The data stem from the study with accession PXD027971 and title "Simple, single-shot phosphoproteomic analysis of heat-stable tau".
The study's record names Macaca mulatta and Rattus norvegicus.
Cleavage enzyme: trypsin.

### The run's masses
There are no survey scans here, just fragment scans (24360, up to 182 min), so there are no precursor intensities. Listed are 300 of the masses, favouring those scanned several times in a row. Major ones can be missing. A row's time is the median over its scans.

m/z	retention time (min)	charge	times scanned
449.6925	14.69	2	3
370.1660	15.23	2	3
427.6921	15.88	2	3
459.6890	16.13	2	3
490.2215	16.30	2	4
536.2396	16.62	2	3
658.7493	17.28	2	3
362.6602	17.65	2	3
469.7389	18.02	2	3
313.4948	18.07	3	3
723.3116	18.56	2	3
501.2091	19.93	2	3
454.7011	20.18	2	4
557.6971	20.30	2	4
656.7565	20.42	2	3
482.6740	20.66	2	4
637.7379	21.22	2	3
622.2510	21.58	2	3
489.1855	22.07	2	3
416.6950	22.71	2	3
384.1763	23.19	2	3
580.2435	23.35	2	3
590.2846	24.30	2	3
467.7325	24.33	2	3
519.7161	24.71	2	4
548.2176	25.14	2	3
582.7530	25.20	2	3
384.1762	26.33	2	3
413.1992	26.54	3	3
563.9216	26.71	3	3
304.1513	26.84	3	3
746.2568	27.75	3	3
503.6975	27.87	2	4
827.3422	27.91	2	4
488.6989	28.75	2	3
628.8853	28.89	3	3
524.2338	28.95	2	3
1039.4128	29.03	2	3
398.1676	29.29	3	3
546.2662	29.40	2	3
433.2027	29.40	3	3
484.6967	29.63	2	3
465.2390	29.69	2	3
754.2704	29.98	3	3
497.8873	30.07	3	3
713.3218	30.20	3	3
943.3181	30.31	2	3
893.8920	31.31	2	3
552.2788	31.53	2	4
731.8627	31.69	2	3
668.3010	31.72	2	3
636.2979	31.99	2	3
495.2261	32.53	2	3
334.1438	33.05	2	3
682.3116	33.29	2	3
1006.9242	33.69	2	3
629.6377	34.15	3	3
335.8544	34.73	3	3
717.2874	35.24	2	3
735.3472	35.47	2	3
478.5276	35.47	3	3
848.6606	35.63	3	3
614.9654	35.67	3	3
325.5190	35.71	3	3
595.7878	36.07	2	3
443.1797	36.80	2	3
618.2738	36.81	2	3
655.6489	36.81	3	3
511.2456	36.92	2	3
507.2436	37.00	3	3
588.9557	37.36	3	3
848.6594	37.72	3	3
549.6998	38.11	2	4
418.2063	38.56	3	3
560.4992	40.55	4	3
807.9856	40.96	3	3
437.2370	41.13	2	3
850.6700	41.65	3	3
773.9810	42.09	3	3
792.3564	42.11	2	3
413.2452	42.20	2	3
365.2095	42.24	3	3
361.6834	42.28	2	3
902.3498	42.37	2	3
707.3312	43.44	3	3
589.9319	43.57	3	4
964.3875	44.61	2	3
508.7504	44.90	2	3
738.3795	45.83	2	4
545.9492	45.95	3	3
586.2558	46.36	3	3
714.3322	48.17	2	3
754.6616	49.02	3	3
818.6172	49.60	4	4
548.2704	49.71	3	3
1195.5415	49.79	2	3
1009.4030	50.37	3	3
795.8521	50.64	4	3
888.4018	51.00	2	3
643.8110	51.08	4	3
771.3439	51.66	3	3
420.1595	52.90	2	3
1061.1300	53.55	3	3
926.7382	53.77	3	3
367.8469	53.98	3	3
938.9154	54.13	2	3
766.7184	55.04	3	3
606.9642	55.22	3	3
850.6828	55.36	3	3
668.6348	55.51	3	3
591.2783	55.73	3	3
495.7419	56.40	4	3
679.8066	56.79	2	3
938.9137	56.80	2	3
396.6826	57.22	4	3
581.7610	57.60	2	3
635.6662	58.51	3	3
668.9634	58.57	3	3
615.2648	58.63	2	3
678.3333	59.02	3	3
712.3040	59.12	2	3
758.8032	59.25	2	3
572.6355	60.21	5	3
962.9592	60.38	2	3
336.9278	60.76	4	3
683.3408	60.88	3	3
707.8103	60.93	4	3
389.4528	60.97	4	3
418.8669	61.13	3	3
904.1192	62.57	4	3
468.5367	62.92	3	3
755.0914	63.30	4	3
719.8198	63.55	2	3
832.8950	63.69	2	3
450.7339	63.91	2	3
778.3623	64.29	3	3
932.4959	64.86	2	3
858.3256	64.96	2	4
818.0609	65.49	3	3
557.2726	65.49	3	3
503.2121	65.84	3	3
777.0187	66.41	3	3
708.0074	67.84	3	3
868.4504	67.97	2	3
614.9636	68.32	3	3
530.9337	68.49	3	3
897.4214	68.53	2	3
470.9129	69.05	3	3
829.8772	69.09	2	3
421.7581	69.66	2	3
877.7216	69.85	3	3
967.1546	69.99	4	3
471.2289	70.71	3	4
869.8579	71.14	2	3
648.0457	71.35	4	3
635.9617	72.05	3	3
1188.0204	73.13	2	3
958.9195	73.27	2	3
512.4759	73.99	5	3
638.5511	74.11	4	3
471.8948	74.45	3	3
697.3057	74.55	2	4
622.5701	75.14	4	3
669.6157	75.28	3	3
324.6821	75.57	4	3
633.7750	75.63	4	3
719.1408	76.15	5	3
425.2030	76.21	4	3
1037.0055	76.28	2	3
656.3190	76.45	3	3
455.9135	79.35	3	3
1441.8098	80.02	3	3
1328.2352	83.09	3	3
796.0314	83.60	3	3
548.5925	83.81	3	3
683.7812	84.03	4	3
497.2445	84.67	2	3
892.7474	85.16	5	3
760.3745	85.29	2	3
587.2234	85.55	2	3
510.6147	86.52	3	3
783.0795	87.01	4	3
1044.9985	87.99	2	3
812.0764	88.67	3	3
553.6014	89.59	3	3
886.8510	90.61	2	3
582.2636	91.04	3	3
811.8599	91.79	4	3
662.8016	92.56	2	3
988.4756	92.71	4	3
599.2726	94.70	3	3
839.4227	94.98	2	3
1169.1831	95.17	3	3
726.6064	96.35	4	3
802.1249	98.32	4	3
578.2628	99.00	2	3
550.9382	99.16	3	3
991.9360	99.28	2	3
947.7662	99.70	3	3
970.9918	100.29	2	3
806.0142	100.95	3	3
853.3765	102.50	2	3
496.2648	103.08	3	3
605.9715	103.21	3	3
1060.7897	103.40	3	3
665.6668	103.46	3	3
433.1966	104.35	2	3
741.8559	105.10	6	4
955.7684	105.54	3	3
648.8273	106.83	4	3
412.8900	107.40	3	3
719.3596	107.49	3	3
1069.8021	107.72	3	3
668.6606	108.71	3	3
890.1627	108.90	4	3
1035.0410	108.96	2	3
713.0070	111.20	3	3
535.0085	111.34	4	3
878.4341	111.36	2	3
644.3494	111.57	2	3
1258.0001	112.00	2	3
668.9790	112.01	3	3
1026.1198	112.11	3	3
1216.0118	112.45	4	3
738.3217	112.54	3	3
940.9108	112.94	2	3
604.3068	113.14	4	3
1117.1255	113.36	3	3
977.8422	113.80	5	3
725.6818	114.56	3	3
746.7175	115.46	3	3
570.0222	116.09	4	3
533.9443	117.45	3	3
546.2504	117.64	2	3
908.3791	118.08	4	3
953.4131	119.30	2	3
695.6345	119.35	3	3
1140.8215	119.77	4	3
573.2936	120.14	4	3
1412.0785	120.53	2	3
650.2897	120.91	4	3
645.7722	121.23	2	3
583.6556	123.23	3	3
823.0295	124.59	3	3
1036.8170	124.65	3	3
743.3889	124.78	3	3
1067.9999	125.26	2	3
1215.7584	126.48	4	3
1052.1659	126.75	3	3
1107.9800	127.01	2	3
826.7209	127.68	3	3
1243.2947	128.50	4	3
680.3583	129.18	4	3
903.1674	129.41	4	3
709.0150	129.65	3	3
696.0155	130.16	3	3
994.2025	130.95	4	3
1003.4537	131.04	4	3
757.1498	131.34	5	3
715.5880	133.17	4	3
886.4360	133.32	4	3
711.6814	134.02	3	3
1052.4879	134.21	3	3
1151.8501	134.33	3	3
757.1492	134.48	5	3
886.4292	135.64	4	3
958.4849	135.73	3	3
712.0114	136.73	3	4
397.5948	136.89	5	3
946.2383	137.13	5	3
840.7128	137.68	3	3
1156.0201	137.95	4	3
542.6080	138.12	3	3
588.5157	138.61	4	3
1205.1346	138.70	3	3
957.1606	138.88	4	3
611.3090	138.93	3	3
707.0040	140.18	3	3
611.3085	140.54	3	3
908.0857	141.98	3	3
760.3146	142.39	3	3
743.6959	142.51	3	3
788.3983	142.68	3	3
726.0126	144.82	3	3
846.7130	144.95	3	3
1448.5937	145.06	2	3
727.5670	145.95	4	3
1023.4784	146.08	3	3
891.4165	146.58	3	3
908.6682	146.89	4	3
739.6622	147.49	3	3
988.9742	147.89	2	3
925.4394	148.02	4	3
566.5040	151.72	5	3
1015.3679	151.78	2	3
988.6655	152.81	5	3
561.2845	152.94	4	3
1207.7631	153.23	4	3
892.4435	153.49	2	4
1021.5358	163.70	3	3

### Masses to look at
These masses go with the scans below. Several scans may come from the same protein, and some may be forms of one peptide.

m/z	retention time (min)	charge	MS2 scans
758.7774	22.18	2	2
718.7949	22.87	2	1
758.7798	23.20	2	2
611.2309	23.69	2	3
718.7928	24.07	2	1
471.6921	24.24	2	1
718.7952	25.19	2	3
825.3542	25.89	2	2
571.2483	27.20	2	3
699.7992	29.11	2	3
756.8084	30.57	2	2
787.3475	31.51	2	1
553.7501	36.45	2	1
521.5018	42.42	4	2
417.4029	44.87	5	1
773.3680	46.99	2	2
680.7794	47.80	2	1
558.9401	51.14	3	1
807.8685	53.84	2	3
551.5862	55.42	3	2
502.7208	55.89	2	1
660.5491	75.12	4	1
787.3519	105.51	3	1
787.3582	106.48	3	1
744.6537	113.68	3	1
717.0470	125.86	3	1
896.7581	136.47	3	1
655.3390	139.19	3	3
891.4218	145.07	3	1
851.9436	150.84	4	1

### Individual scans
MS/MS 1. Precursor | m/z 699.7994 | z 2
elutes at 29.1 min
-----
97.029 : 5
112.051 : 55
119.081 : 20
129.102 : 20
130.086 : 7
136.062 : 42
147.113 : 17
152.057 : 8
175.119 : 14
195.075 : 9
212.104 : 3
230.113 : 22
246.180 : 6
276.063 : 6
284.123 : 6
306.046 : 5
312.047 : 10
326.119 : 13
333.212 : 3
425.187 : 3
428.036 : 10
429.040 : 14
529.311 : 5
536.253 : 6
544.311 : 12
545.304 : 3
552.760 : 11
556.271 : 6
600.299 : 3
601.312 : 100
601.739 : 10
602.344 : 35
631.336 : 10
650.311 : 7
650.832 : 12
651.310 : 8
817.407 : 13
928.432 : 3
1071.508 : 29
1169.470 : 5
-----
Rank 1: TQGS(ph)QGESPNSVK
How sure: 99%
Other possibilities: none found
From: BTB/POZ domain-containing protein 8 (C1H1orf146, A0A5F8A6B3)
Interpreted peaks:
147.113 → y1+
246.180 → y2+
333.212 → y3+
544.311 → y5+
631.336 → y6+
817.407 → y8+
1169.470 → y11+
230.113 → b2+
129.102 → y1-H2O+
130.086 → y1-NH3+
928.432 → y9-NH3+
1071.508 → y11-H3PO4+
536.253 → y11-H3PO4++
212.104 → b2-H2O+

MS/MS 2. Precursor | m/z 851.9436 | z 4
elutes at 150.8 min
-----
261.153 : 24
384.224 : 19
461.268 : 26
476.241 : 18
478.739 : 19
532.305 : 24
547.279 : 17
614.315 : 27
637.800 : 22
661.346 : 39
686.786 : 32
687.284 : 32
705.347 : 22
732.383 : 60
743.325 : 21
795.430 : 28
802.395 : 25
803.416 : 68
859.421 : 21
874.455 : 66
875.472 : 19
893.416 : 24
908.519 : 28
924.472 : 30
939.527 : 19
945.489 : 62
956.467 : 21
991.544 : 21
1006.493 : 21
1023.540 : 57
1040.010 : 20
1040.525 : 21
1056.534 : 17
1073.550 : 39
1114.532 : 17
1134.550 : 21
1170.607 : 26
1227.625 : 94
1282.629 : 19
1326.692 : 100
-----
Rank 1: ILSDVTHSAVFGVPASKS(ph)TQLLQAAAAEASLNK
How sure: 35%
Other possibilities: ILSDVTHSAVFGVPAS(ph)KSTQLLQAAAAEASLNK - 30%; ILSDVTHSAVFGVPASKST(ph)QLLQAAAAEASLNK - 20%
Too few site-determining ions to place the modification firmly.
From: AP2-associated protein kinase 1 (EGK_05406, A0A8J8YR89)
Interpreted peaks, assuming the first:
261.153 → y2+
461.268 → y4+
532.305 → y5+
661.346 → y6+
732.383 → y7+
803.416 → y8+
874.455 → y9+
945.489 → y10+
1073.550 → y11+
1040.010 → y20++
924.472 → b9+
1023.540 → b10+
1170.607 → b11+
1227.625 → b12+
614.315 → b12++
1326.692 → b13+
384.224 → int(PASK)

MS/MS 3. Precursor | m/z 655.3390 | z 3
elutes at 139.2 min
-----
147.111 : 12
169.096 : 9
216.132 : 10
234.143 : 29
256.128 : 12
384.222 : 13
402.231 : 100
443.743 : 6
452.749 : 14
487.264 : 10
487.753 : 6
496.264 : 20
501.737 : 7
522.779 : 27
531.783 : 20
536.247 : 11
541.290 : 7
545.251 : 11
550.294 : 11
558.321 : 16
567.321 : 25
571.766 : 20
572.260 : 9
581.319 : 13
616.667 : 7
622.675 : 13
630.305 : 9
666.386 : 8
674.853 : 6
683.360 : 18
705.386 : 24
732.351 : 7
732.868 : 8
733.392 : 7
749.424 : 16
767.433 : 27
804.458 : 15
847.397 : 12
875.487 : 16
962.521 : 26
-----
Rank 1: RILS(ph)DVTHSAVFGVPASK
How sure: 99%
Other possibilities: none found
From: AP2-associated protein kinase 1 (EGK_05406, A0A8J8YR89)
Interpreted peaks:
147.111 → y1+
234.143 → y2+
402.231 → y4+
558.321 → y6+
705.386 → y7+
804.458 → y8+
875.487 → y9+
962.521 → y10+
550.294 → y11++
501.737 → b8++
545.251 → b9++
630.305 → b11++
732.351 → b13++
216.132 → y2-H2O+
384.222 → y4-H2O+
541.290 → y6-NH3+
567.321 → b5-H3PO4+
666.386 → b6-H3PO4+
767.433 → b7-H3PO4+
847.397 → b7-H2O+
452.749 → b8-H3PO4++
496.264 → b9-H3PO4++
536.247 → b9-H2O++
531.783 → b10-H3PO4++
571.766 → b10-H2O++
572.260 → b10-NH3++
581.319 → b11-H3PO4++
683.360 → b13-H3PO4++
622.675 → precursor-H3PO4+++
169.096 → int(PA)
256.128 → int(PAS)

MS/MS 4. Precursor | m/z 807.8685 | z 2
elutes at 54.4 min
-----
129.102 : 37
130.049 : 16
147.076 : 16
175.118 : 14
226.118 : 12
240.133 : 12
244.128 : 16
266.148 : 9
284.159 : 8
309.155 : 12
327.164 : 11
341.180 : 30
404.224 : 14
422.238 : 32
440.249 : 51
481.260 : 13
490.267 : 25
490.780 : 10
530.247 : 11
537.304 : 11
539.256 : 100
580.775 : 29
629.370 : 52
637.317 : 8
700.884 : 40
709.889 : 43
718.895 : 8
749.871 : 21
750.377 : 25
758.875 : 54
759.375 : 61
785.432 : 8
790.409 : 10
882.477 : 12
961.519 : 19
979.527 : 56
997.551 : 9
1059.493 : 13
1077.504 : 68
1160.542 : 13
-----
Rank 1: VGSLT(ph)PPSS(ph)PKTQR
How sure: 85%
Other possibilities: VGSLT(ph)PPS(ph)SPKTQR - 10%
Too few site-determining ions to place the modification firmly.
From: AP2-associated protein kinase 1 (EGK_05406, A0A8J8YR89)
Interpreted peaks, assuming the first:
175.118 → y1+
404.224 → y3+
629.370 → y5+
1077.504 → y9+
539.256 → y9++
244.128 → b3+
882.477 → y8-H3PO4+
979.527 → y9-H3PO4+
1059.493 → y9-H2O+
490.267 → y9-H3PO4++
530.247 → y9-H2O++
1160.542 → y10-H3PO4+
580.775 → y10-H3PO4++
637.317 → y11-H3PO4++
226.118 → b3-H2O+
440.249 → b5-H3PO4+
537.304 → b6-H3PO4+
129.102 → a2+
758.875 → precursor-H3PO4++
759.375 → precursor-H3PO4++ isotope

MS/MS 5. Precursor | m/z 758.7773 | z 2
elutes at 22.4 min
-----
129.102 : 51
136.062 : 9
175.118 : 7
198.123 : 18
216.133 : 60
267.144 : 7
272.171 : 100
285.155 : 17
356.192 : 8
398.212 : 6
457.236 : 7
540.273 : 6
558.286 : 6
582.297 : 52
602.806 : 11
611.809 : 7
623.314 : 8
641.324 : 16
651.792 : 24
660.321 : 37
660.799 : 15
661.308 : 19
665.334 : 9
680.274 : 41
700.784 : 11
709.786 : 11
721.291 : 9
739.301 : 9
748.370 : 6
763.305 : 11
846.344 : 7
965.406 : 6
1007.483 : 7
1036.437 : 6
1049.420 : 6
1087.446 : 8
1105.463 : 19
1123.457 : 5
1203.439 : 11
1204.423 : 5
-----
Rank 1: SKS(ph)ATTT(ph)PSGS(ph)PR
How sure: 95%
Other possibilities: none found
From: AP2-associated protein kinase 1 (EGK_05406, A0A8J8YR89)
Interpreted peaks:
175.118 → y1+
272.171 → y2+
680.274 → y6+
216.133 → b2+
398.212 → y4-H3PO4+
582.297 → y6-H3PO4+
763.305 → y7-H3PO4+
965.406 → y9-H3PO4+
1036.437 → y10-H3PO4+
1203.439 → y11-H3PO4+
198.123 → b2-H2O+
285.155 → b3-H3PO4+
356.192 → b4-H3PO4+
457.236 → b5-H3PO4+
558.286 → b6-H3PO4+
739.301 → b7-H3PO4+
709.786 → precursor-H3PO4++

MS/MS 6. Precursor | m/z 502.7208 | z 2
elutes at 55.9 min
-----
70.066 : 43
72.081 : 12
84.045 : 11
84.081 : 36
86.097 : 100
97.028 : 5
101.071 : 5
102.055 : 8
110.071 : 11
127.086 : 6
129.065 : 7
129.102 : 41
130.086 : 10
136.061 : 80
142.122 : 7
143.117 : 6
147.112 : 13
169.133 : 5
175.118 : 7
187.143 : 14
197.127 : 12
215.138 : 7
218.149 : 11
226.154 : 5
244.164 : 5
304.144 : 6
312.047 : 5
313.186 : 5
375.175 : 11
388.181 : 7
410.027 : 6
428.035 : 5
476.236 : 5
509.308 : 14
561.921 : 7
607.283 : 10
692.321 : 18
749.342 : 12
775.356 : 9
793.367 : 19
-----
Rank 1: ITS(ph)FEEAK
How sure: 95%
Other possibilities: none found
From: Protein phosphatase 3 catalytic subunit alpha (Ppp3ca, P63329, Rattus norvegicus)
Interpreted peaks:
147.112 → y1+
218.149 → y2+
476.236 → y4+
215.138 → b2+
129.102 → y1-H2O+
130.086 → y1-NH3+
692.321 → y6-H3PO4+
793.367 → y7-H3PO4+
197.127 → b2-H2O+
187.143 → a2+
84.045 → imm. E-H2O
84.081 → imm. K-NH3
86.097 → imm. L/I
102.055 → imm. E

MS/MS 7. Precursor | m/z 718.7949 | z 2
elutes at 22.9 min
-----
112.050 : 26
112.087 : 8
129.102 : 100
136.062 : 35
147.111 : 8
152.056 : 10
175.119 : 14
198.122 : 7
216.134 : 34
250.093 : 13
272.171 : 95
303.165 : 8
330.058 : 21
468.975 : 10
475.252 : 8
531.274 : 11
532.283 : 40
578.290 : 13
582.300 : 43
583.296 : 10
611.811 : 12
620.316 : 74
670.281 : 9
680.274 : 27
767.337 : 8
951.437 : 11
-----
Against scan 5, this peptide measures about 79.96 Da lighter. The peaks in common include that scan's b2+, y1+, y2+ and y6+.
Rank 1: SKSATTT(ph)PSGS(ph)PR
How sure: 70%
Other possibilities: SKSATT(ph)TPSGS(ph)PR - 15%; SKSAT(ph)TTPSGS(ph)PR - 10%
Too few site-determining ions to place the modification firmly.
From: AP2-associated protein kinase 1 (EGK_05406, A0A8J8YR89)
Interpreted peaks, assuming the first:
175.119 → y1+
272.171 → y2+
680.274 → y6+
216.134 → b2+
303.165 → b3+
475.252 → b5+
582.300 → y6-H3PO4+
198.122 → b2-H2O+
112.087 → imm. R-NH3

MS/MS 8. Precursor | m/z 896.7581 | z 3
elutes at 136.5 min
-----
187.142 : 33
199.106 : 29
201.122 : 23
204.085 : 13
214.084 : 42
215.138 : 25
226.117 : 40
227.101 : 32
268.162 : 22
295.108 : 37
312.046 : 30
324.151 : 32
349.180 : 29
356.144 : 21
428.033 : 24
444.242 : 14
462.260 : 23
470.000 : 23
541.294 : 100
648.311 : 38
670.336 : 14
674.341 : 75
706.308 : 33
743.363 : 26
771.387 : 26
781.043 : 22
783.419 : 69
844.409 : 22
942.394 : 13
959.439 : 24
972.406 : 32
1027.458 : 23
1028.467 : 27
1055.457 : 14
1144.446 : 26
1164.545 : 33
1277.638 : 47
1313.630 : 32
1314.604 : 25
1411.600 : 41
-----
Rank 1: FM(ox)VTPTKIDDIPGLSDTS(ph)PDLSSR
How sure: 90%
Other possibilities: none found
From: Solute carrier family 12 member 6 (SLC12A6, I0FI98)
Interpreted peaks:
349.180 → y3+
462.260 → y4+
674.341 → y6+
942.394 → y8+
1144.446 → y10+
1411.600 → y13+
706.308 → y13++
295.108 → b2+
1164.545 → b10+
1277.638 → b11+
743.363 → y7-H3PO4+
844.409 → y8-H3PO4+
959.439 → y9-H3PO4+
1313.630 → y13-H3PO4+
268.162 → int(IPG)
670.336 → int(PTKIDD)

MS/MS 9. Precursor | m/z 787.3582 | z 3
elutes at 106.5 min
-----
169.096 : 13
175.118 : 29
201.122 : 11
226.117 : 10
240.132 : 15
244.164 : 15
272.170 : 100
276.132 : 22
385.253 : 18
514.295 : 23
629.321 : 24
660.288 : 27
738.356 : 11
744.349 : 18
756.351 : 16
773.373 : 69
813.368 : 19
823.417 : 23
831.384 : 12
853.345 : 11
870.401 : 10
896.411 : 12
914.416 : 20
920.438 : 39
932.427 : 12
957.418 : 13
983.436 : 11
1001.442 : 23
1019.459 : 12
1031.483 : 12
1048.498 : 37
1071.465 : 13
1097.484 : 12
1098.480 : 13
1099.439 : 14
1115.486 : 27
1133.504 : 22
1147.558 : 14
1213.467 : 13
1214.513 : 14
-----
Rank 1: KQSSNDLFQVNS(ph)TSDDEIPR
How sure: 45%
Other possibilities: KQSSNDLFQVNSTS(ph)DDEIPR - 30%; KQSSNDLFQVNST(ph)SDDEIPR - 10%
Too few site-determining ions to place the modification firmly.
From: BTB/POZ domain-containing protein 8 (C1H1orf146, A0A5F8A6B3)
Interpreted peaks, assuming the first:
175.118 → y1+
272.170 → y2+
385.253 → y3+
514.295 → y4+
629.321 → y5+
744.349 → y6+
831.384 → y7+
932.427 → y8+
1213.467 → y10+
660.288 → b6+
773.373 → b7+
920.438 → b8+
1048.498 → b9+
1147.558 → b10+
813.368 → y7-H2O+
914.416 → y8-H2O+
1001.442 → y9-H3PO4+
1115.486 → y10-H3PO4+
240.132 → b2-NH3+
756.351 → b7-NH3+
276.132 → int(FQ)

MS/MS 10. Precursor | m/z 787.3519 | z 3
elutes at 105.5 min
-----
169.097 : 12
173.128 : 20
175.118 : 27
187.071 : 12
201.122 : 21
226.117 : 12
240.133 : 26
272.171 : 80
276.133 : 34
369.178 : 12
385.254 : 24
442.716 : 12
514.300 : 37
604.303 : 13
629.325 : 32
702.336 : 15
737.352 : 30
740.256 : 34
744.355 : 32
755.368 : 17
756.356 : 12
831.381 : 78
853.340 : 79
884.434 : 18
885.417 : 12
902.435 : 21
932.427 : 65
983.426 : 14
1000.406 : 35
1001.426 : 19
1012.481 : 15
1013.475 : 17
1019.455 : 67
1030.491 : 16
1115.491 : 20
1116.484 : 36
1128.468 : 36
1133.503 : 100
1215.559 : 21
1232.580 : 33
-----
Rank 1: KQSS(ph)NDLFQVNSTSDDEIPR
How sure: 55%
Other possibilities: KQS(ph)SNDLFQVNSTSDDEIPR - 45%
Too few site-determining ions to place the modification firmly.
From: BTB/POZ domain-containing protein 8 (C1H1orf146, A0A5F8A6B3)
Interpreted peaks, assuming the first:
175.118 → y1+
272.171 → y2+
385.254 → y3+
514.300 → y4+
629.325 → y5+
744.355 → y6+
831.381 → y7+
932.427 → y8+
1019.455 → y9+
1133.503 → y10+
1232.580 → y11+
1116.484 → y19++
740.256 → b6+
853.340 → b7+
1000.406 → b8+
1128.468 → b9+
1115.491 → y10-H2O+
1215.559 → y11-NH3+
240.133 → b2-NH3+
755.368 → b7-H3PO4+
902.435 → b8-H3PO4+
1030.491 → b9-H3PO4+
276.133 → int(FQ)

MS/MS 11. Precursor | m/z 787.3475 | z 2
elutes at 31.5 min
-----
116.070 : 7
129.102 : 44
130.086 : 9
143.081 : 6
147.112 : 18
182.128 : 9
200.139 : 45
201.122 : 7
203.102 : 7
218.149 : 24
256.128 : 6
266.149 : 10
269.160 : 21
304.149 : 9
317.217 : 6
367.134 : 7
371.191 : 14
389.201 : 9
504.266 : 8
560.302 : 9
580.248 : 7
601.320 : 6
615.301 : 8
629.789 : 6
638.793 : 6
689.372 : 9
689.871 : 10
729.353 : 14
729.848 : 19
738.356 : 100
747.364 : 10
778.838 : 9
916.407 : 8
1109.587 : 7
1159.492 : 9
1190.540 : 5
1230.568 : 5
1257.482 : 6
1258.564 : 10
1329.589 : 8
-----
Rank 1: S(ph)SVSSRQSDENVAK
How sure: 25%
Other possibilities: SSVS(ph)SRQSDENVAK - 15%; SS(ph)VSSRQSDENVAK - 15%; SSVSSRQS(ph)DENVAK - 15%; anything else - 30%
Too few site-determining ions to place the modification firmly.
From: BTB/POZ domain-containing protein 8 (C1H1orf146, A0A5F8A6B3), if the peptide is right
Interpreted peaks, assuming the first:
147.112 → y1+
218.149 → y2+
317.217 → y3+
560.302 → y5+
1257.482 → b11+
129.102 → y1-H2O+
130.086 → y1-NH3+
200.139 → y2-H2O+
201.122 → y2-NH3+
256.128 → b3-H3PO4+
916.407 → b9-H3PO4+
1159.492 → b11-H3PO4+
580.248 → b11-H3PO4++
1258.564 → b12-H3PO4+
629.789 → b12-H3PO4++
1329.589 → b13-H3PO4+
738.356 → precursor-H3PO4++
778.838 → precursor-NH3++

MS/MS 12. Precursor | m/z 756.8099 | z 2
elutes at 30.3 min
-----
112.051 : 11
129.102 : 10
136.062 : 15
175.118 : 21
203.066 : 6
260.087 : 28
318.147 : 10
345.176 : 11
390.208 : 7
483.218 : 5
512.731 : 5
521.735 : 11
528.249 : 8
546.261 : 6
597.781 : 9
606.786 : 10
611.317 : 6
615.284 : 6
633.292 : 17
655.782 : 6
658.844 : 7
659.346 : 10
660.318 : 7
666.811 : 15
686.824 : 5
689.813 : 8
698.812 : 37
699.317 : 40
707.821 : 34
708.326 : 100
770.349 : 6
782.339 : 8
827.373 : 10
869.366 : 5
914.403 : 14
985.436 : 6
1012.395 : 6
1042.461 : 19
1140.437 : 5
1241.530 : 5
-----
Rank 1: SDGLGASGHSSS(ph)TNR
How sure: 55%
Other possibilities: SDGLGASGHSS(ph)STNR - 40%
Too few site-determining ions to place the modification firmly.
From: BTB/POZ domain-containing protein 8 (C1H1orf146, A0A5F8A6B3)
Interpreted peaks, assuming the first:
175.118 → y1+
390.208 → y3+
1140.437 → y11+
655.782 → y13++
203.066 → b2+
260.087 → b3+
782.339 → b9+
869.366 → b10+
546.261 → y5-H3PO4+
633.292 → y6-H3PO4+
770.349 → y7-H3PO4+
827.373 → y8-H3PO4+
914.403 → y9-H3PO4+
985.436 → y10-H3PO4+
1042.461 → y11-H3PO4+
521.735 → y11-H3PO4++
606.786 → y13-H3PO4++
483.218 → b6-H2O+
707.821 → precursor-H3PO4++

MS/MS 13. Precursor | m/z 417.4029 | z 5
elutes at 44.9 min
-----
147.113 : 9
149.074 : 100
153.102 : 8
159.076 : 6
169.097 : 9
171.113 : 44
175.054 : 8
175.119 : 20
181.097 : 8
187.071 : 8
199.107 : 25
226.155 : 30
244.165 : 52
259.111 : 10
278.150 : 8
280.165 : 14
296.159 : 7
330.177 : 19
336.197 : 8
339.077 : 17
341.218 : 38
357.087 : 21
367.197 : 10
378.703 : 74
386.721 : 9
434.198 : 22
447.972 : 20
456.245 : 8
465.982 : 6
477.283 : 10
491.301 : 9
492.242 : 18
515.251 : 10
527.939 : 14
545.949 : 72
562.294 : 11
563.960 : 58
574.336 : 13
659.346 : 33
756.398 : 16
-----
Rank 1: TPPAPKT(ph)PPSSGEPPKSGDR
How sure: 90%
Other possibilities: TPPAPKTPPS(ph)SGEPPKSGDR - 5%
Too few site-determining ions to place the modification firmly.
From: Isoform Tau-C of Microtubule-associated protein tau (MAPT, P57786-3) (or a close relative)
Interpreted peaks, assuming the first:
175.119 → y1+
434.198 → y4+
562.294 → y5+
659.346 → y6+
330.177 → y6++
756.398 → y7+
378.703 → y7++
515.251 → y10++
199.107 → b2+
296.159 → b3+
367.197 → b4+
181.097 → b2-H2O+
278.150 → b3-H2O+
574.336 → b6-H2O+
386.721 → b8-H3PO4++
171.113 → a2+

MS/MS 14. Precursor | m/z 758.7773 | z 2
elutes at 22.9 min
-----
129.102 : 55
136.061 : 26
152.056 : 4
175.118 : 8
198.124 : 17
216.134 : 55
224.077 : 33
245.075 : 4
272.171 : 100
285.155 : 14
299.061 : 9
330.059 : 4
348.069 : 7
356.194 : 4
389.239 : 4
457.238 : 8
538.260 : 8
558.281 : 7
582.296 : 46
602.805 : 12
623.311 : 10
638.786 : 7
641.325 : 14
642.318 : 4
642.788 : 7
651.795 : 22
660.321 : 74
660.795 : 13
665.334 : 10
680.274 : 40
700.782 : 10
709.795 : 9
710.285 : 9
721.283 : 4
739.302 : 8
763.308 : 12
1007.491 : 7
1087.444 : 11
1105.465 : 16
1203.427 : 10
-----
Same precursor as scan 5. The peaks in common include that scan's b2+, y1+, y2+ and y6+.
Rank 1: SKS(ph)ATTT(ph)PSGS(ph)PR
How sure: 80%
Other possibilities: SKSAT(ph)TT(ph)PSGS(ph)PR - 10%
Too few site-determining ions to place the modification firmly.
From: AP2-associated protein kinase 1 (EGK_05406, A0A8J8YR89)
Interpreted peaks, assuming the first:
175.118 → y1+
272.171 → y2+
680.274 → y6+
216.134 → b2+
582.296 → y6-H3PO4+
763.308 → y7-H3PO4+
1203.427 → y11-H3PO4+
198.124 → b2-H2O+
285.155 → b3-H3PO4+
356.194 → b4-H3PO4+
457.238 → b5-H3PO4+
558.281 → b6-H3PO4+
739.302 → b7-H3PO4+
709.795 → precursor-H3PO4++

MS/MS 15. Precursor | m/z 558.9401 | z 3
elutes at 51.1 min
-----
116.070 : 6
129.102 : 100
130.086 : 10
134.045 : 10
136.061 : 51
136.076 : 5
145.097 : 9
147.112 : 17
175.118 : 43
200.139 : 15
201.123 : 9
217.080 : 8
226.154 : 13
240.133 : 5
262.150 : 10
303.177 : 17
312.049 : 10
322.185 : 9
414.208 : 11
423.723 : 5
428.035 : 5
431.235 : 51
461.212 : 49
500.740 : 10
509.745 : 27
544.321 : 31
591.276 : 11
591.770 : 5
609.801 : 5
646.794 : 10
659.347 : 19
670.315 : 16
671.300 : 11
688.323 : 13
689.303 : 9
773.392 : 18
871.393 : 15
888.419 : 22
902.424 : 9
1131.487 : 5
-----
Rank 1: KVNN(deam)GSSVDNDIQQR
How sure: 80%
Other possibilities: KVN(deam)NGSSVDNDIQQR - 15%
Too few site-determining ions to place the modification firmly.
From: BTB/POZ domain-containing protein 8 (C1H1orf146, A0A5F8A6B3)
Interpreted peaks, assuming the first:
175.118 → y1+
303.177 → y2+
431.235 → y3+
544.321 → y4+
659.347 → y5+
773.392 → y6+
888.419 → y7+
688.323 → b7+
902.424 → b9+
1131.487 → b11+
414.208 → y3-NH3+
871.393 → y7-NH3+
670.315 → b7-H2O+
671.300 → b7-NH3+

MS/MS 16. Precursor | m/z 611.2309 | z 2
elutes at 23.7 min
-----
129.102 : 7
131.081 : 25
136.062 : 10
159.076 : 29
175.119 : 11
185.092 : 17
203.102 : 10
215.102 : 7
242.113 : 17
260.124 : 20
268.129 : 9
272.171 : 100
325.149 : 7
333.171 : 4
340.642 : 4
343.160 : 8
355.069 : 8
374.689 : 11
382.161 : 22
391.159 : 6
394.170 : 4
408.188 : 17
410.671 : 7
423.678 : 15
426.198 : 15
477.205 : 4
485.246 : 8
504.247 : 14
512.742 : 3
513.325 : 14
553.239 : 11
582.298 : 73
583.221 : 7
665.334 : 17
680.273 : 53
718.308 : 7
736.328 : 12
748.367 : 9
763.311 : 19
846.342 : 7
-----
Against scan 5, the neutral mass is about 295.09 Da lighter. Recurring here: that scan's y1+, y2+ and y6+.
Rank 1: SATTT(ph)PSGS(ph)PR
How sure: 60%
Other possibilities: SATTT(ph)PS(ph)GSPR - 30%; SATT(ph)TPSGS(ph)PR - 5%; SAT(ph)TTPSGS(ph)PR - 5%
Too few site-determining ions to place the modification firmly.
From: AP2-associated protein kinase 1 (EGK_05406, A0A8J8YR89)
Interpreted peaks, assuming the first:
175.119 → y1+
272.171 → y2+
583.221 → y5+
680.273 → y6+
340.642 → y6++
159.076 → b2+
260.124 → b3+
485.246 → y5-H3PO4+
582.298 → y6-H3PO4+
763.311 → y7-H3PO4+
382.161 → y7-H3PO4++
242.113 → b3-H2O+
343.160 → b4-H2O+
131.081 → a2+
185.092 → int(PS)
203.102 → int(TT)

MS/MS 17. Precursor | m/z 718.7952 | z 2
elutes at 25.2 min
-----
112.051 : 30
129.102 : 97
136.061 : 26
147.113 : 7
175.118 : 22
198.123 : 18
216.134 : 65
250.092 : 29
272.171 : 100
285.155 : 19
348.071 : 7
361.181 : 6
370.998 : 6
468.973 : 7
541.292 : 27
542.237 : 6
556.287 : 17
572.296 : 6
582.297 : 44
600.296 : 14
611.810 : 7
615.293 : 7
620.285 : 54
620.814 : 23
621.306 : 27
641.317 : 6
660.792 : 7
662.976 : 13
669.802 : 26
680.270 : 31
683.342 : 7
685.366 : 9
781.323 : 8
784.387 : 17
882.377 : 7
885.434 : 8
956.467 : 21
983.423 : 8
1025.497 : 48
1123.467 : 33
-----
Relative to scan 5, the neutral mass is about 79.96 Da lighter. Recurring here: that scan's b2+, y1+, y2+ and y6+.
Rank 1: SKS(ph)ATTTPSGS(ph)PR
How sure: 95%
Other possibilities: none found
From: AP2-associated protein kinase 1 (EGK_05406, A0A8J8YR89)
Interpreted peaks:
175.118 → y1+
272.171 → y2+
680.270 → y6+
781.323 → y7+
882.377 → y8+
983.423 → y9+
216.134 → b2+
582.297 → y6-H3PO4+
683.342 → y7-H3PO4+
784.387 → y8-H3PO4+
885.434 → y9-H3PO4+
956.467 → y10-H3PO4+
1123.467 → y11-H3PO4+
198.123 → b2-H2O+
285.155 → b3-H3PO4+
669.802 → precursor-H3PO4++

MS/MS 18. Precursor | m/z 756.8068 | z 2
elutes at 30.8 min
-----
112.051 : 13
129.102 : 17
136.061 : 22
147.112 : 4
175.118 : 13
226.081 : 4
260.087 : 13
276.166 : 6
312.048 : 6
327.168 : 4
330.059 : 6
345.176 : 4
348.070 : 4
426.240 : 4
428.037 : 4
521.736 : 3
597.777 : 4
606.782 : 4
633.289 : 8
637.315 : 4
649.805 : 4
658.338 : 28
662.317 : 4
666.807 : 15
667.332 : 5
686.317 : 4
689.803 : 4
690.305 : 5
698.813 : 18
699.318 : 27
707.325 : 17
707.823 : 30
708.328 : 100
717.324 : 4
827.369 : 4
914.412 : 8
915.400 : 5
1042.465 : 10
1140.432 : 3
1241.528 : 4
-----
Rank 1: SDGLGASGHS(ph)SSTNR
How sure: 30%
Other possibilities: SDGLGASGHSS(ph)STNR - 30%; SDGLGASGHSSS(ph)TNR - 30%; SDGLGASGHSSST(ph)NR - 10%
Too few site-determining ions to place the modification firmly.
From: BTB/POZ domain-containing protein 8 (C1H1orf146, A0A5F8A6B3)
Interpreted peaks, assuming the first:
175.118 → y1+
1140.432 → y11+
260.087 → b3+
633.289 → y6-H3PO4+
827.369 → y8-H3PO4+
914.412 → y9-H3PO4+
1042.465 → y11-H3PO4+
521.736 → y11-H3PO4++
606.782 → y13-H3PO4++
707.823 → precursor-H3PO4++

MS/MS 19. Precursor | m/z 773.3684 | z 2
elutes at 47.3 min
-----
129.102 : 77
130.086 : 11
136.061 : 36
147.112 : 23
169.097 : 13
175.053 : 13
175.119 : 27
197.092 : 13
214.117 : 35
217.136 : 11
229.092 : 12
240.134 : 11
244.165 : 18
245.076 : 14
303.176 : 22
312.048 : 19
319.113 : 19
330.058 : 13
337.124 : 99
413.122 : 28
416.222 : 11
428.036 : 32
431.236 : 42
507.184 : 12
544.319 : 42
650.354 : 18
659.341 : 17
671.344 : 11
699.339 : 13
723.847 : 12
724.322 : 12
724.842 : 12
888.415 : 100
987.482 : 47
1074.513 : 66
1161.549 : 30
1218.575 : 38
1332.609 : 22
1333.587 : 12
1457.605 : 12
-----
Rank 1: VNNGSSVDNDIQQR
How sure: 99%
Other possibilities: none found
From: BTB/POZ domain-containing protein 8 (C1H1orf146, A0A5F8A6B3)
Interpreted peaks:
175.119 → y1+
303.176 → y2+
431.236 → y3+
544.319 → y4+
659.341 → y5+
888.415 → y7+
987.482 → y8+
1074.513 → y9+
1161.549 → y10+
1218.575 → y11+
1332.609 → y12+
214.117 → b2+
197.092 → b2-NH3+
229.092 → int(NN)

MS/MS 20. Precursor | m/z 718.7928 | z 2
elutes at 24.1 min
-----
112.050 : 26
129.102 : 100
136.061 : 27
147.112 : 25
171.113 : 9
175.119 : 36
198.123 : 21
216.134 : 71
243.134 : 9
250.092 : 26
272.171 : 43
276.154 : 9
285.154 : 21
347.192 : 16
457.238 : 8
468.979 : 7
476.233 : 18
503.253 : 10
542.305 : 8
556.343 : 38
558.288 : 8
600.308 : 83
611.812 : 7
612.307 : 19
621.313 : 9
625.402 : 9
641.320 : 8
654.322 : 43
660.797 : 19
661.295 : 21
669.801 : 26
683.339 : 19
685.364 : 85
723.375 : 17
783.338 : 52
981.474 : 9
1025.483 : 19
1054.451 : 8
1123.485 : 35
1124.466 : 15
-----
The same precursor as scan 17. A modification may sit on another residue here, which would move the fragments between the two sites. The peaks in common include that scan's b2+, y1+ and y2+.
Rank 1: SKS(ph)ATTT(ph)PSGSPR
How sure: 95%
Other possibilities: none found
From: AP2-associated protein kinase 1 (EGK_05406, A0A8J8YR89)
Interpreted peaks:
175.119 → y1+
272.171 → y2+
503.253 → y5+
600.308 → y6+
1054.451 → y10+
216.134 → b2+
683.339 → y7-H3PO4+
1123.485 → y11-H3PO4+
198.123 → b2-H2O+
285.154 → b3-H3PO4+
457.238 → b5-H3PO4+
558.288 → b6-H3PO4+
669.801 → precursor-H3PO4++

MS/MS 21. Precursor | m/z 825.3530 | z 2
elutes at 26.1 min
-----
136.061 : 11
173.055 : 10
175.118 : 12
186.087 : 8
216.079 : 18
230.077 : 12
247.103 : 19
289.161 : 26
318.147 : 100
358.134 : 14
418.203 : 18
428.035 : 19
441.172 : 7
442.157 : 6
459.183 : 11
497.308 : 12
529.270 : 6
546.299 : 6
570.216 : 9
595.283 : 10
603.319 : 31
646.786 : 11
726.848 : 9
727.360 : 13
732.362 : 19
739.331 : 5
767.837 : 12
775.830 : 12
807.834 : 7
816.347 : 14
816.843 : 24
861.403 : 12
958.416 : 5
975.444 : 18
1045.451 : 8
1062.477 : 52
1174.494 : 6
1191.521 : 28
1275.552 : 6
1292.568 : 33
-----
Rank 1: DGGQTESNEEGKENR
How sure: 99%
Other possibilities: none found
From: UBA domain-containing protein (EGK_01352, G7MDT8)
Interpreted peaks:
175.118 → y1+
289.161 → y2+
418.203 → y3+
546.299 → y4+
603.319 → y5+
732.362 → y6+
861.403 → y7+
975.444 → y8+
1062.477 → y9+
1191.521 → y10+
1292.568 → y11+
646.786 → y11++
739.331 → y13++
767.837 → y14++
173.055 → b2+
230.077 → b3+
358.134 → b4+
459.183 → b5+
529.270 → y4-NH3+
958.416 → y8-NH3+
1045.451 → y9-NH3+
1174.494 → y10-NH3+
1275.552 → y11-NH3+
441.172 → b5-H2O+
442.157 → b5-NH3+
570.216 → b6-H2O+
816.347 → precursor-H2O++
816.843 → precursor-NH3++
186.087 → int(GQ)

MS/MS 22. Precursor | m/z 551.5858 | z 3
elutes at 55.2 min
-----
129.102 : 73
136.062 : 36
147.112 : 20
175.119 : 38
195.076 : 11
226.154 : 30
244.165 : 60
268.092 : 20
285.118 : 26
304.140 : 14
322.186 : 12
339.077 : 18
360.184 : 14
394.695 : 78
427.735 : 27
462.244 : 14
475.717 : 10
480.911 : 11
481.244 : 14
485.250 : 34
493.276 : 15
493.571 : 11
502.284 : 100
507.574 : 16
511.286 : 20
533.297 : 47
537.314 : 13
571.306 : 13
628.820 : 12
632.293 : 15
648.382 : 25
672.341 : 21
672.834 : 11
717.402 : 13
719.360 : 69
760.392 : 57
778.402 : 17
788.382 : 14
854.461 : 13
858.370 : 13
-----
Rank 1: NPSDSTVHS(ph)PFTKR
How sure: 99%
Other possibilities: none found
From: UBA domain-containing protein (EGK_01352, G7MDT8)
Interpreted peaks:
175.119 → y1+
648.382 → y5+
717.402 → y6-H3PO4+
854.461 → y7-H3PO4+
427.735 → y7-H3PO4++
571.306 → y10-H3PO4++
628.820 → y11-H3PO4++
672.341 → y12-H3PO4++
195.076 → b2-NH3+

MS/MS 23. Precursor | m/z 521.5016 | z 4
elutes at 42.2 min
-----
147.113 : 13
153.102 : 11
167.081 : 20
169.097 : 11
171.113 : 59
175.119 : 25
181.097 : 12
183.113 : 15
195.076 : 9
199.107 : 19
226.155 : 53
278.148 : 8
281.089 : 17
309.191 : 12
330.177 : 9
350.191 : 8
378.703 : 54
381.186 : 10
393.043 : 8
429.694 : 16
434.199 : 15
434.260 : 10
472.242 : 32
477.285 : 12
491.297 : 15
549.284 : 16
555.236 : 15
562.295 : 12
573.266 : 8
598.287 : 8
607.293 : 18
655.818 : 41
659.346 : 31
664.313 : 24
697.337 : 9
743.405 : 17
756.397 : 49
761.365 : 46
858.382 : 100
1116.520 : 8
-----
Same neutral mass as scan 13, at another charge, but 3 min earlier. The peaks in common include that scan's b2+, y1+, y4+, y5+, y6+, y6++, y7+ and y7++.
Rank 1: TPPAPKT(ph)PPSSGEPPKSGDR
How sure: 90%
Other possibilities: none found
From: Isoform Tau-C of Microtubule-associated protein tau (MAPT, P57786-3) (or a close relative)
Interpreted peaks:
175.119 → y1+
434.199 → y4+
562.295 → y5+
659.346 → y6+
330.177 → y6++
756.397 → y7+
378.703 → y7++
1116.520 → y11+
607.293 → y12++
655.818 → y13++
199.107 → b2+
598.287 → y12-H2O++
697.337 → y14-H3PO4++
181.097 → b2-H2O+
278.148 → b3-H2O+
171.113 → a2+
169.097 → int(PA)
226.155 → int(PK)
491.297 → int(PPAPK)
555.236 → int(PPSSGE)

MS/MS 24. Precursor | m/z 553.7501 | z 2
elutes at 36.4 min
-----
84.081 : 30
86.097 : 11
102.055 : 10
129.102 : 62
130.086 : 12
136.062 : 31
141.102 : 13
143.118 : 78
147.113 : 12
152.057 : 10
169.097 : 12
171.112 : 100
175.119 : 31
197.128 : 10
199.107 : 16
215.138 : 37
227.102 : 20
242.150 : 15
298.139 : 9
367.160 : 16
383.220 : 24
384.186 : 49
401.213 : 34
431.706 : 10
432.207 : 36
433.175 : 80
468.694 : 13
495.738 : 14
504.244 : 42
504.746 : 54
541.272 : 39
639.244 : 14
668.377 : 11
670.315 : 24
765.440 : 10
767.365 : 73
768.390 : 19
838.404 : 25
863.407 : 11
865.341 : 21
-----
Rank 1: AVAPEAS(ph)PER
How sure: 99%
Other possibilities: none found
From: Protein dispatched homolog 2 (DISP2, F7E6M7)
Interpreted peaks:
175.119 → y1+
401.213 → y3+
639.244 → y5+
865.341 → y7+
433.175 → y7++
468.694 → y8++
171.112 → b2+
242.150 → b3+
384.186 → y3-NH3+
541.272 → y5-H3PO4+
670.315 → y6-H3PO4+
767.365 → y7-H3PO4+
838.404 → y8-H3PO4+
143.118 → a2+
141.102 → int(AP-CO)
169.097 → int(AP)
199.107 → int(PE-CO)
227.102 → int(PE)
298.139 → int(APE)
102.055 → imm. E

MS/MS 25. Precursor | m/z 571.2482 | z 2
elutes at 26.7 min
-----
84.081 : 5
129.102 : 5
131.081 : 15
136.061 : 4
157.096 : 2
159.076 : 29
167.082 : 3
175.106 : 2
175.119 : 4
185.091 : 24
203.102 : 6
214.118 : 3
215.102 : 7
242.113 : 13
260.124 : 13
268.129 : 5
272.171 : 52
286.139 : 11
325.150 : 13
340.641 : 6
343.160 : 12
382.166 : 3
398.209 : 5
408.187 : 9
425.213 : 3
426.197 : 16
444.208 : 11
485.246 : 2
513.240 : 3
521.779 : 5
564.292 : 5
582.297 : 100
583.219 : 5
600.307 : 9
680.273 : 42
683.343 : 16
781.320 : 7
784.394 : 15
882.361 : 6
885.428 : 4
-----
Compared with scan 17, this peptide measures about 295.09 Da lighter. The peaks in common include scan 17's y1+, y2+, y6+, y7+ and y8+.
Rank 1: SATTTPSGS(ph)PR
How sure: 99%
Other possibilities: none found
From: AP2-associated protein kinase 1 (EGK_05406, A0A8J8YR89)
Interpreted peaks:
175.119 → y1+
272.171 → y2+
583.219 → y5+
680.273 → y6+
340.641 → y6++
781.320 → y7+
882.361 → y8+
159.076 → b2+
260.124 → b3+
398.209 → y4-H3PO4+
485.246 → y5-H3PO4+
582.297 → y6-H3PO4+
683.343 → y7-H3PO4+
784.394 → y8-H3PO4+
242.113 → b3-H2O+
343.160 → b4-H2O+
444.208 → b5-H2O+
131.081 → a2+
157.096 → int(PS-CO)
167.082 → int(PS-H2O)
175.106 → int(TT-CO)
185.091 → int(PS)
203.102 → int(TT)
268.129 → int(TPS-H2O)
286.139 → int(TPS)

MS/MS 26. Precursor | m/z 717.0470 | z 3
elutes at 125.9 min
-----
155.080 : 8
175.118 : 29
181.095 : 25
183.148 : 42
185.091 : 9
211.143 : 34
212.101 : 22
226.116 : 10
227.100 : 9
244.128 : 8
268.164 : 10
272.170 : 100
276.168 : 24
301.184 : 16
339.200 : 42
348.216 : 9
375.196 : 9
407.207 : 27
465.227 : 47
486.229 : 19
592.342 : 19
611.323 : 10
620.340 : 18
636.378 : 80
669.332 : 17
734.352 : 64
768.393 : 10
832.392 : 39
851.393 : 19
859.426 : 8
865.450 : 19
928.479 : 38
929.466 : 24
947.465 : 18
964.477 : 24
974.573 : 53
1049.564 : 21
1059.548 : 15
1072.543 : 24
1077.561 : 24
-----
Rank 1: AGQTQPNPGILPIQPALT(ph)PR
How sure: 90%
Other possibilities: none found
From: AP2-associated protein kinase 1 (EGK_05406, A0A8J8YR89)
Interpreted peaks:
175.118 → y1+
272.170 → y2+
734.352 → y6+
1072.543 → y9+
486.229 → b5+
851.393 → b9+
964.477 → b10+
1077.561 → b11+
636.378 → y6-H3PO4+
974.573 → y9-H3PO4+
1059.548 → b11-H2O+
1049.564 → a11+
155.080 → int(PG)
183.148 → int(LP-CO)
211.143 → int(LP)
212.101 → int(PN)
226.116 → int(QP)
268.164 → int(PGI)
339.200 → int(PIQ)
592.342 → int(PNPGIL)

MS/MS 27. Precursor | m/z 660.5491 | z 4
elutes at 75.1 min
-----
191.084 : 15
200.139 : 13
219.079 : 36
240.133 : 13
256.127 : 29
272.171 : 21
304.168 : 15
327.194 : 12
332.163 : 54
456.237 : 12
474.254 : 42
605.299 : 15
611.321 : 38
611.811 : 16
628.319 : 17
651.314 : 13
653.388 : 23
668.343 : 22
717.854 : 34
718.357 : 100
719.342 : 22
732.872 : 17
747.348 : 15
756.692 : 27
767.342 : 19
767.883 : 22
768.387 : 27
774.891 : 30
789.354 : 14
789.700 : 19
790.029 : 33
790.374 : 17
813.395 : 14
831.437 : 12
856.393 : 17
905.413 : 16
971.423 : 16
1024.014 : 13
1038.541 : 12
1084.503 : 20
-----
Rank 1: SS(ph)VSSRQSDENVAKLDHNMPTEK
How sure: 30%
Other possibilities: S(ph)SVSSRQSDENVAKLDHNMPTEK - 20%; SSVSSRQS(ph)DENVAKLDHNMPTEK - 15%; SSVSS(ph)RQSDENVAKLDHNMPTEK - 10%; anything else - 25%
Too few site-determining ions to place the modification firmly.
From: BTB/POZ domain-containing protein 8 (C1H1orf146, A0A5F8A6B3), if the peptide is right
Interpreted peaks, assuming the first:
474.254 → y4+
605.299 → y5+
719.342 → y6+
856.393 → y7+
971.423 → y8+
1084.503 → y9+
813.395 → y14++
456.237 → y4-H2O+
905.413 → y16-H2O++
256.127 → b3-H3PO4+

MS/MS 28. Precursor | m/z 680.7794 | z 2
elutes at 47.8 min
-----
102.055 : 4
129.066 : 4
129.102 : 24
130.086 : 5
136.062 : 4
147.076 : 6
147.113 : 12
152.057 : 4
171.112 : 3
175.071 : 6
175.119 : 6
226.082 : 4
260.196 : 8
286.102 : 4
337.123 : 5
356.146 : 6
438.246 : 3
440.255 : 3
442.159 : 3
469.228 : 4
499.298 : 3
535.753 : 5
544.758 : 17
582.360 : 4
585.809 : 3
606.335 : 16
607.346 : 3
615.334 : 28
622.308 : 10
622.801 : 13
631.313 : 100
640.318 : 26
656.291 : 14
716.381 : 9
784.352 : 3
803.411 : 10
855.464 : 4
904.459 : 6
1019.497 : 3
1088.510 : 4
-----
Rank 1: SSS(ph)DTSTPEELK
How sure: 98%
Other possibilities: none found
From: BTB/POZ domain-containing protein 8 (C1H1orf146, A0A5F8A6B3)
Interpreted peaks:
147.113 → y1+
260.196 → y2+
615.334 → y5+
716.381 → y6+
803.411 → y7+
904.459 → y8+
1019.497 → y9+
175.071 → b2+
129.102 → y1-H2O+
130.086 → y1-NH3+
1088.510 → y10-H3PO4+
544.758 → y10-H3PO4++
147.076 → a2+
356.146 → int(PEE)
469.228 → int(PEEL)
102.055 → imm. E

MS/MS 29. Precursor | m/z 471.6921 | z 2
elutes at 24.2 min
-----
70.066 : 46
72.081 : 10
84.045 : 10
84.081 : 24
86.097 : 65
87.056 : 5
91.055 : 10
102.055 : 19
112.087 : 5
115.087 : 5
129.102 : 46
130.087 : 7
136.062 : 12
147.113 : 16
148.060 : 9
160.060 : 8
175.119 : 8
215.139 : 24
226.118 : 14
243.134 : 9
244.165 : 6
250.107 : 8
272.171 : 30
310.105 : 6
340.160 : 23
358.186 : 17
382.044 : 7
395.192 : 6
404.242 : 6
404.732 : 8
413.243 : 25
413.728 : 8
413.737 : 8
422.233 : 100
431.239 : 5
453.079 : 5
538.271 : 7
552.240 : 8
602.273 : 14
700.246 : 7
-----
Rank 1: LENM(ox)S(ph)PR
How sure: 95%
Other possibilities: none found
From: BTB/POZ domain-containing protein 8 (C1H1orf146, A0A5F8A6B3)
Interpreted peaks:
175.119 → y1+
272.171 → y2+
700.246 → y5+
243.134 → b2+
602.273 → y5-H3PO4+
215.139 → a2+
70.066 → imm. P
84.045 → imm. E-H2O
86.097 → imm. L/I
87.056 → imm. N
102.055 → imm. E
112.087 → imm. R-NH3

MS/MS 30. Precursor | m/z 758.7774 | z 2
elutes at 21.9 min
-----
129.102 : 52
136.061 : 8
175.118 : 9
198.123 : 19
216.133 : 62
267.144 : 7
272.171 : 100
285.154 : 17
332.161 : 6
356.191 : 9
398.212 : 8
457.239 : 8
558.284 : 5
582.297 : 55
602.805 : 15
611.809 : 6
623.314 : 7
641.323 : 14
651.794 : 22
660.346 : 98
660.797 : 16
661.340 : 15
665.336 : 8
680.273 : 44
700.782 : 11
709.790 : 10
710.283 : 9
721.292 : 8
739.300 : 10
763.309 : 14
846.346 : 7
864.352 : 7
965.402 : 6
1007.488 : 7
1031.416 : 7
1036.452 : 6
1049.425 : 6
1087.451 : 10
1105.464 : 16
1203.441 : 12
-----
Same precursor as scan 5. The peaks in common include scan 5's b2+, y1+, y2+ and y6+.
Rank 1: SKS(ph)ATTT(ph)PSGS(ph)PR
How sure: 95%
Other possibilities: none found
From: AP2-associated protein kinase 1 (EGK_05406, A0A8J8YR89)
Interpreted peaks:
175.118 → y1+
272.171 → y2+
680.273 → y6+
216.133 → b2+
398.212 → y4-H3PO4+
582.297 → y6-H3PO4+
763.309 → y7-H3PO4+
864.352 → y8-H3PO4+
965.402 → y9-H3PO4+
1036.452 → y10-H3PO4+
1203.441 → y11-H3PO4+
198.123 → b2-H2O+
285.154 → b3-H3PO4+
356.191 → b4-H3PO4+
457.239 → b5-H3PO4+
558.284 → b6-H3PO4+
739.300 → b7-H3PO4+
709.790 → precursor-H3PO4++

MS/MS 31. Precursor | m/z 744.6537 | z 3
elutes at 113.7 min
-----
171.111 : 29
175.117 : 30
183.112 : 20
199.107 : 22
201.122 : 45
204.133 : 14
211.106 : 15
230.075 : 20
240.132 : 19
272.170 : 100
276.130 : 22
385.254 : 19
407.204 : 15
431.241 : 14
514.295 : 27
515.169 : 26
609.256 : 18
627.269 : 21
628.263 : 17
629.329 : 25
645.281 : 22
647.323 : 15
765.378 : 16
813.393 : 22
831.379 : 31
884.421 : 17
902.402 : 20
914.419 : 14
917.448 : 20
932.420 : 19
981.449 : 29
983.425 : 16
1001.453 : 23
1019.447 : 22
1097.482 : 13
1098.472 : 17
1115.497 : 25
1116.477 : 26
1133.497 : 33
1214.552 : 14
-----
Rank 1: QSSNDLFQVNS(ph)TSDDEIPR
How sure: 55%
Other possibilities: QSSNDLFQVNST(ph)SDDEIPR - 25%; QS(ph)SNDLFQVNSTSDDEIPR - 5%; QSS(ph)NDLFQVNSTSDDEIPR - 5%
Too few site-determining ions to place the modification firmly.
From: BTB/POZ domain-containing protein 8 (C1H1orf146, A0A5F8A6B3)
Interpreted peaks, assuming the first:
175.117 → y1+
272.170 → y2+
385.254 → y3+
514.295 → y4+
629.329 → y5+
831.379 → y7+
932.420 → y8+
645.281 → b6+
914.419 → y8-H2O+
1214.552 → y11-H3PO4+
515.169 → b5-NH3+
627.269 → b6-H2O+
902.402 → b8-H2O+
1001.453 → b9-H2O+
1115.497 → b10-H2O+
1116.477 → b10-NH3+
230.075 → int(ND)
276.130 → int(FQ)

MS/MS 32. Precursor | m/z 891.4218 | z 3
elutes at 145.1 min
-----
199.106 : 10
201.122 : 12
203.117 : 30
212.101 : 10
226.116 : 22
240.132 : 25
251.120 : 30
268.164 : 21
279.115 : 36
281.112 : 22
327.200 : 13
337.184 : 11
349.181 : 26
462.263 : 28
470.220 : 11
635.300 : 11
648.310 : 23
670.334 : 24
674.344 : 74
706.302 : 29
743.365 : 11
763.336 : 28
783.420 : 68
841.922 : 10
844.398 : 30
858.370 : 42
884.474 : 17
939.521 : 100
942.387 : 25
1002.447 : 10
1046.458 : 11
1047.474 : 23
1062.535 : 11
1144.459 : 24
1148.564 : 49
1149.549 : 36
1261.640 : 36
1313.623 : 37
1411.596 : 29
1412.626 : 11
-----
Against scan 8, the neutral mass is about 16.01 Da lighter. The peaks in common include that scan's y3+, y4+, y6+, y8+, y10+, y13+ and y13++. Shifted by that mass: that scan's b11+ to 1261.640.
Rank 1: FMVTPTKIDDIPGLSDTS(ph)PDLSSR
How sure: 85%
Other possibilities: anything else - 15%
From: Solute carrier family 12 member 6 (SLC12A6, I0FI98)
Interpreted peaks:
349.181 → y3+
462.263 → y4+
674.344 → y6+
942.387 → y8+
1144.459 → y10+
1411.596 → y13+
706.302 → y13++
279.115 → b2+
1148.564 → b10+
1261.640 → b11+
743.365 → y7-H3PO4+
844.398 → y8-H3PO4+
1046.458 → y10-H3PO4+
1313.623 → y13-H3PO4+
251.120 → a2+
199.106 → int(TP)
201.122 → int(VT)
268.164 → int(IPG)
327.200 → int(PTK)
470.220 → int(PGLSD)
670.334 → int(PTKIDD)

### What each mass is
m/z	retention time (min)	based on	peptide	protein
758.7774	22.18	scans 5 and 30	SKS(ph)ATTT(ph)PSGS(ph)PR	AP2-associated protein kinase 1 (A0A8J8YR89)
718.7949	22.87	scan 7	SKSATTT(ph)PSGS(ph)PR (site uncertain)	AP2-associated protein kinase 1 (A0A8J8YR89)
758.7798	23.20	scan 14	SKS(ph)ATTT(ph)PSGS(ph)PR (site uncertain)	AP2-associated protein kinase 1 (A0A8J8YR89)
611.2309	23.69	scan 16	SATTT(ph)PSGS(ph)PR (site uncertain)	AP2-associated protein kinase 1 (A0A8J8YR89)
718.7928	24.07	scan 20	SKS(ph)ATTT(ph)PSGSPR	AP2-associated protein kinase 1 (A0A8J8YR89)
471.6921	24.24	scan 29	LENM(ox)S(ph)PR	C1H1orf146
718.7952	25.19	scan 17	SKS(ph)ATTTPSGS(ph)PR	AP2-associated protein kinase 1 (A0A8J8YR89)
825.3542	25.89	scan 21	DGGQTESNEEGKENR	UBA domain-containing protein (G7MDT8)
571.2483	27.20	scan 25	SATTTPSGS(ph)PR	AP2-associated protein kinase 1 (A0A8J8YR89)
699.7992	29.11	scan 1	TQGS(ph)QGESPNSVK	C1H1orf146
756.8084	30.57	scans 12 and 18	SDGLGASGHSSS(ph)TNR (site uncertain)	C1H1orf146
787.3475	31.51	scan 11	S(ph)SVSSRQSDENVAK (only a guess)	C1H1orf146, if the peptide is right
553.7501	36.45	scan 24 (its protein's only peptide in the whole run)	AVAPEAS(ph)PER	DISP2 (rests on one peptide)
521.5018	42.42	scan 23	TPPAPKT(ph)PPSSGEPPKSGDR	MAPT (or a close relative)
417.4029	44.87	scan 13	TPPAPKT(ph)PPSSGEPPKSGDR (site uncertain)	MAPT (or a close relative)
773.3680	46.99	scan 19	VNNGSSVDNDIQQR	C1H1orf146
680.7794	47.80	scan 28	SSS(ph)DTSTPEELK	C1H1orf146
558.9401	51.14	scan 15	KVNN(deam)GSSVDNDIQQR (site uncertain)	C1H1orf146
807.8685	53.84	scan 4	VGSLT(ph)PPSS(ph)PKTQR (site uncertain)	AP2-associated protein kinase 1 (A0A8J8YR89)
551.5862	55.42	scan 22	NPSDSTVHS(ph)PFTKR	UBA domain-containing protein (G7MDT8)
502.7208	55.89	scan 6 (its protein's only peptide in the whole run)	ITS(ph)FEEAK	Ppp3ca (rests on one peptide)
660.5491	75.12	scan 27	SS(ph)VSSRQSDENVAKLDHNMPTEK (only a guess)	C1H1orf146, if the peptide is right
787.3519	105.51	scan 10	KQSS(ph)NDLFQVNSTSDDEIPR (site uncertain)	C1H1orf146
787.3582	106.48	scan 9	KQSSNDLFQVNS(ph)TSDDEIPR (site uncertain)	C1H1orf146
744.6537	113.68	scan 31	QSSNDLFQVNS(ph)TSDDEIPR (site uncertain)	C1H1orf146
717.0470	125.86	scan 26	AGQTQPNPGILPIQPALT(ph)PR	AP2-associated protein kinase 1 (A0A8J8YR89)
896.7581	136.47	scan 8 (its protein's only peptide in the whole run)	FM(ox)VTPTKIDDIPGLSDTS(ph)PDLSSR	SLC12A6 (rests on one peptide)
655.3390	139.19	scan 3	RILS(ph)DVTHSAVFGVPASK	AP2-associated protein kinase 1 (A0A8J8YR89)
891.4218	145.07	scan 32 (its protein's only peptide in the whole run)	FMVTPTKIDDIPGLSDTS(ph)PDLSSR	SLC12A6 (rests on one peptide)
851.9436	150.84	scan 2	ILSDVTHSAVFGVPASKS(ph)TQLLQAAAAEASLNK (site uncertain)	AP2-associated protein kinase 1 (A0A8J8YR89)

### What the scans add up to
- Scans 1, 9, 10, 12, 15, 18, 19, 28, 29 and 31: 8 peptides of BTB/POZ domain-containing protein 8 (C1H1orf146, A0A5F8A6B3). These scans cover residues 751-765, 820-826, 1030-1042, 1471-1482, 1496-1515 and 1726-1740 of its 1964 residues. Scans 11 and 27 may belong here too.
- Scans 2, 3, 4, 5, 7, 14, 16, 17, 20, 25, 26 and 30: 6 peptides of AP2-associated protein kinase 1 (EGK_05406, A0A8J8YR89). These scans cover residues 372-391, 617-630 and 635-681 of its 962 residues.
- Scans 21 and 22: 2 peptides of UBA domain-containing protein (EGK_01352, G7MDT8). These scans cover residues 110-124 and 410-423 of its 1089 residues.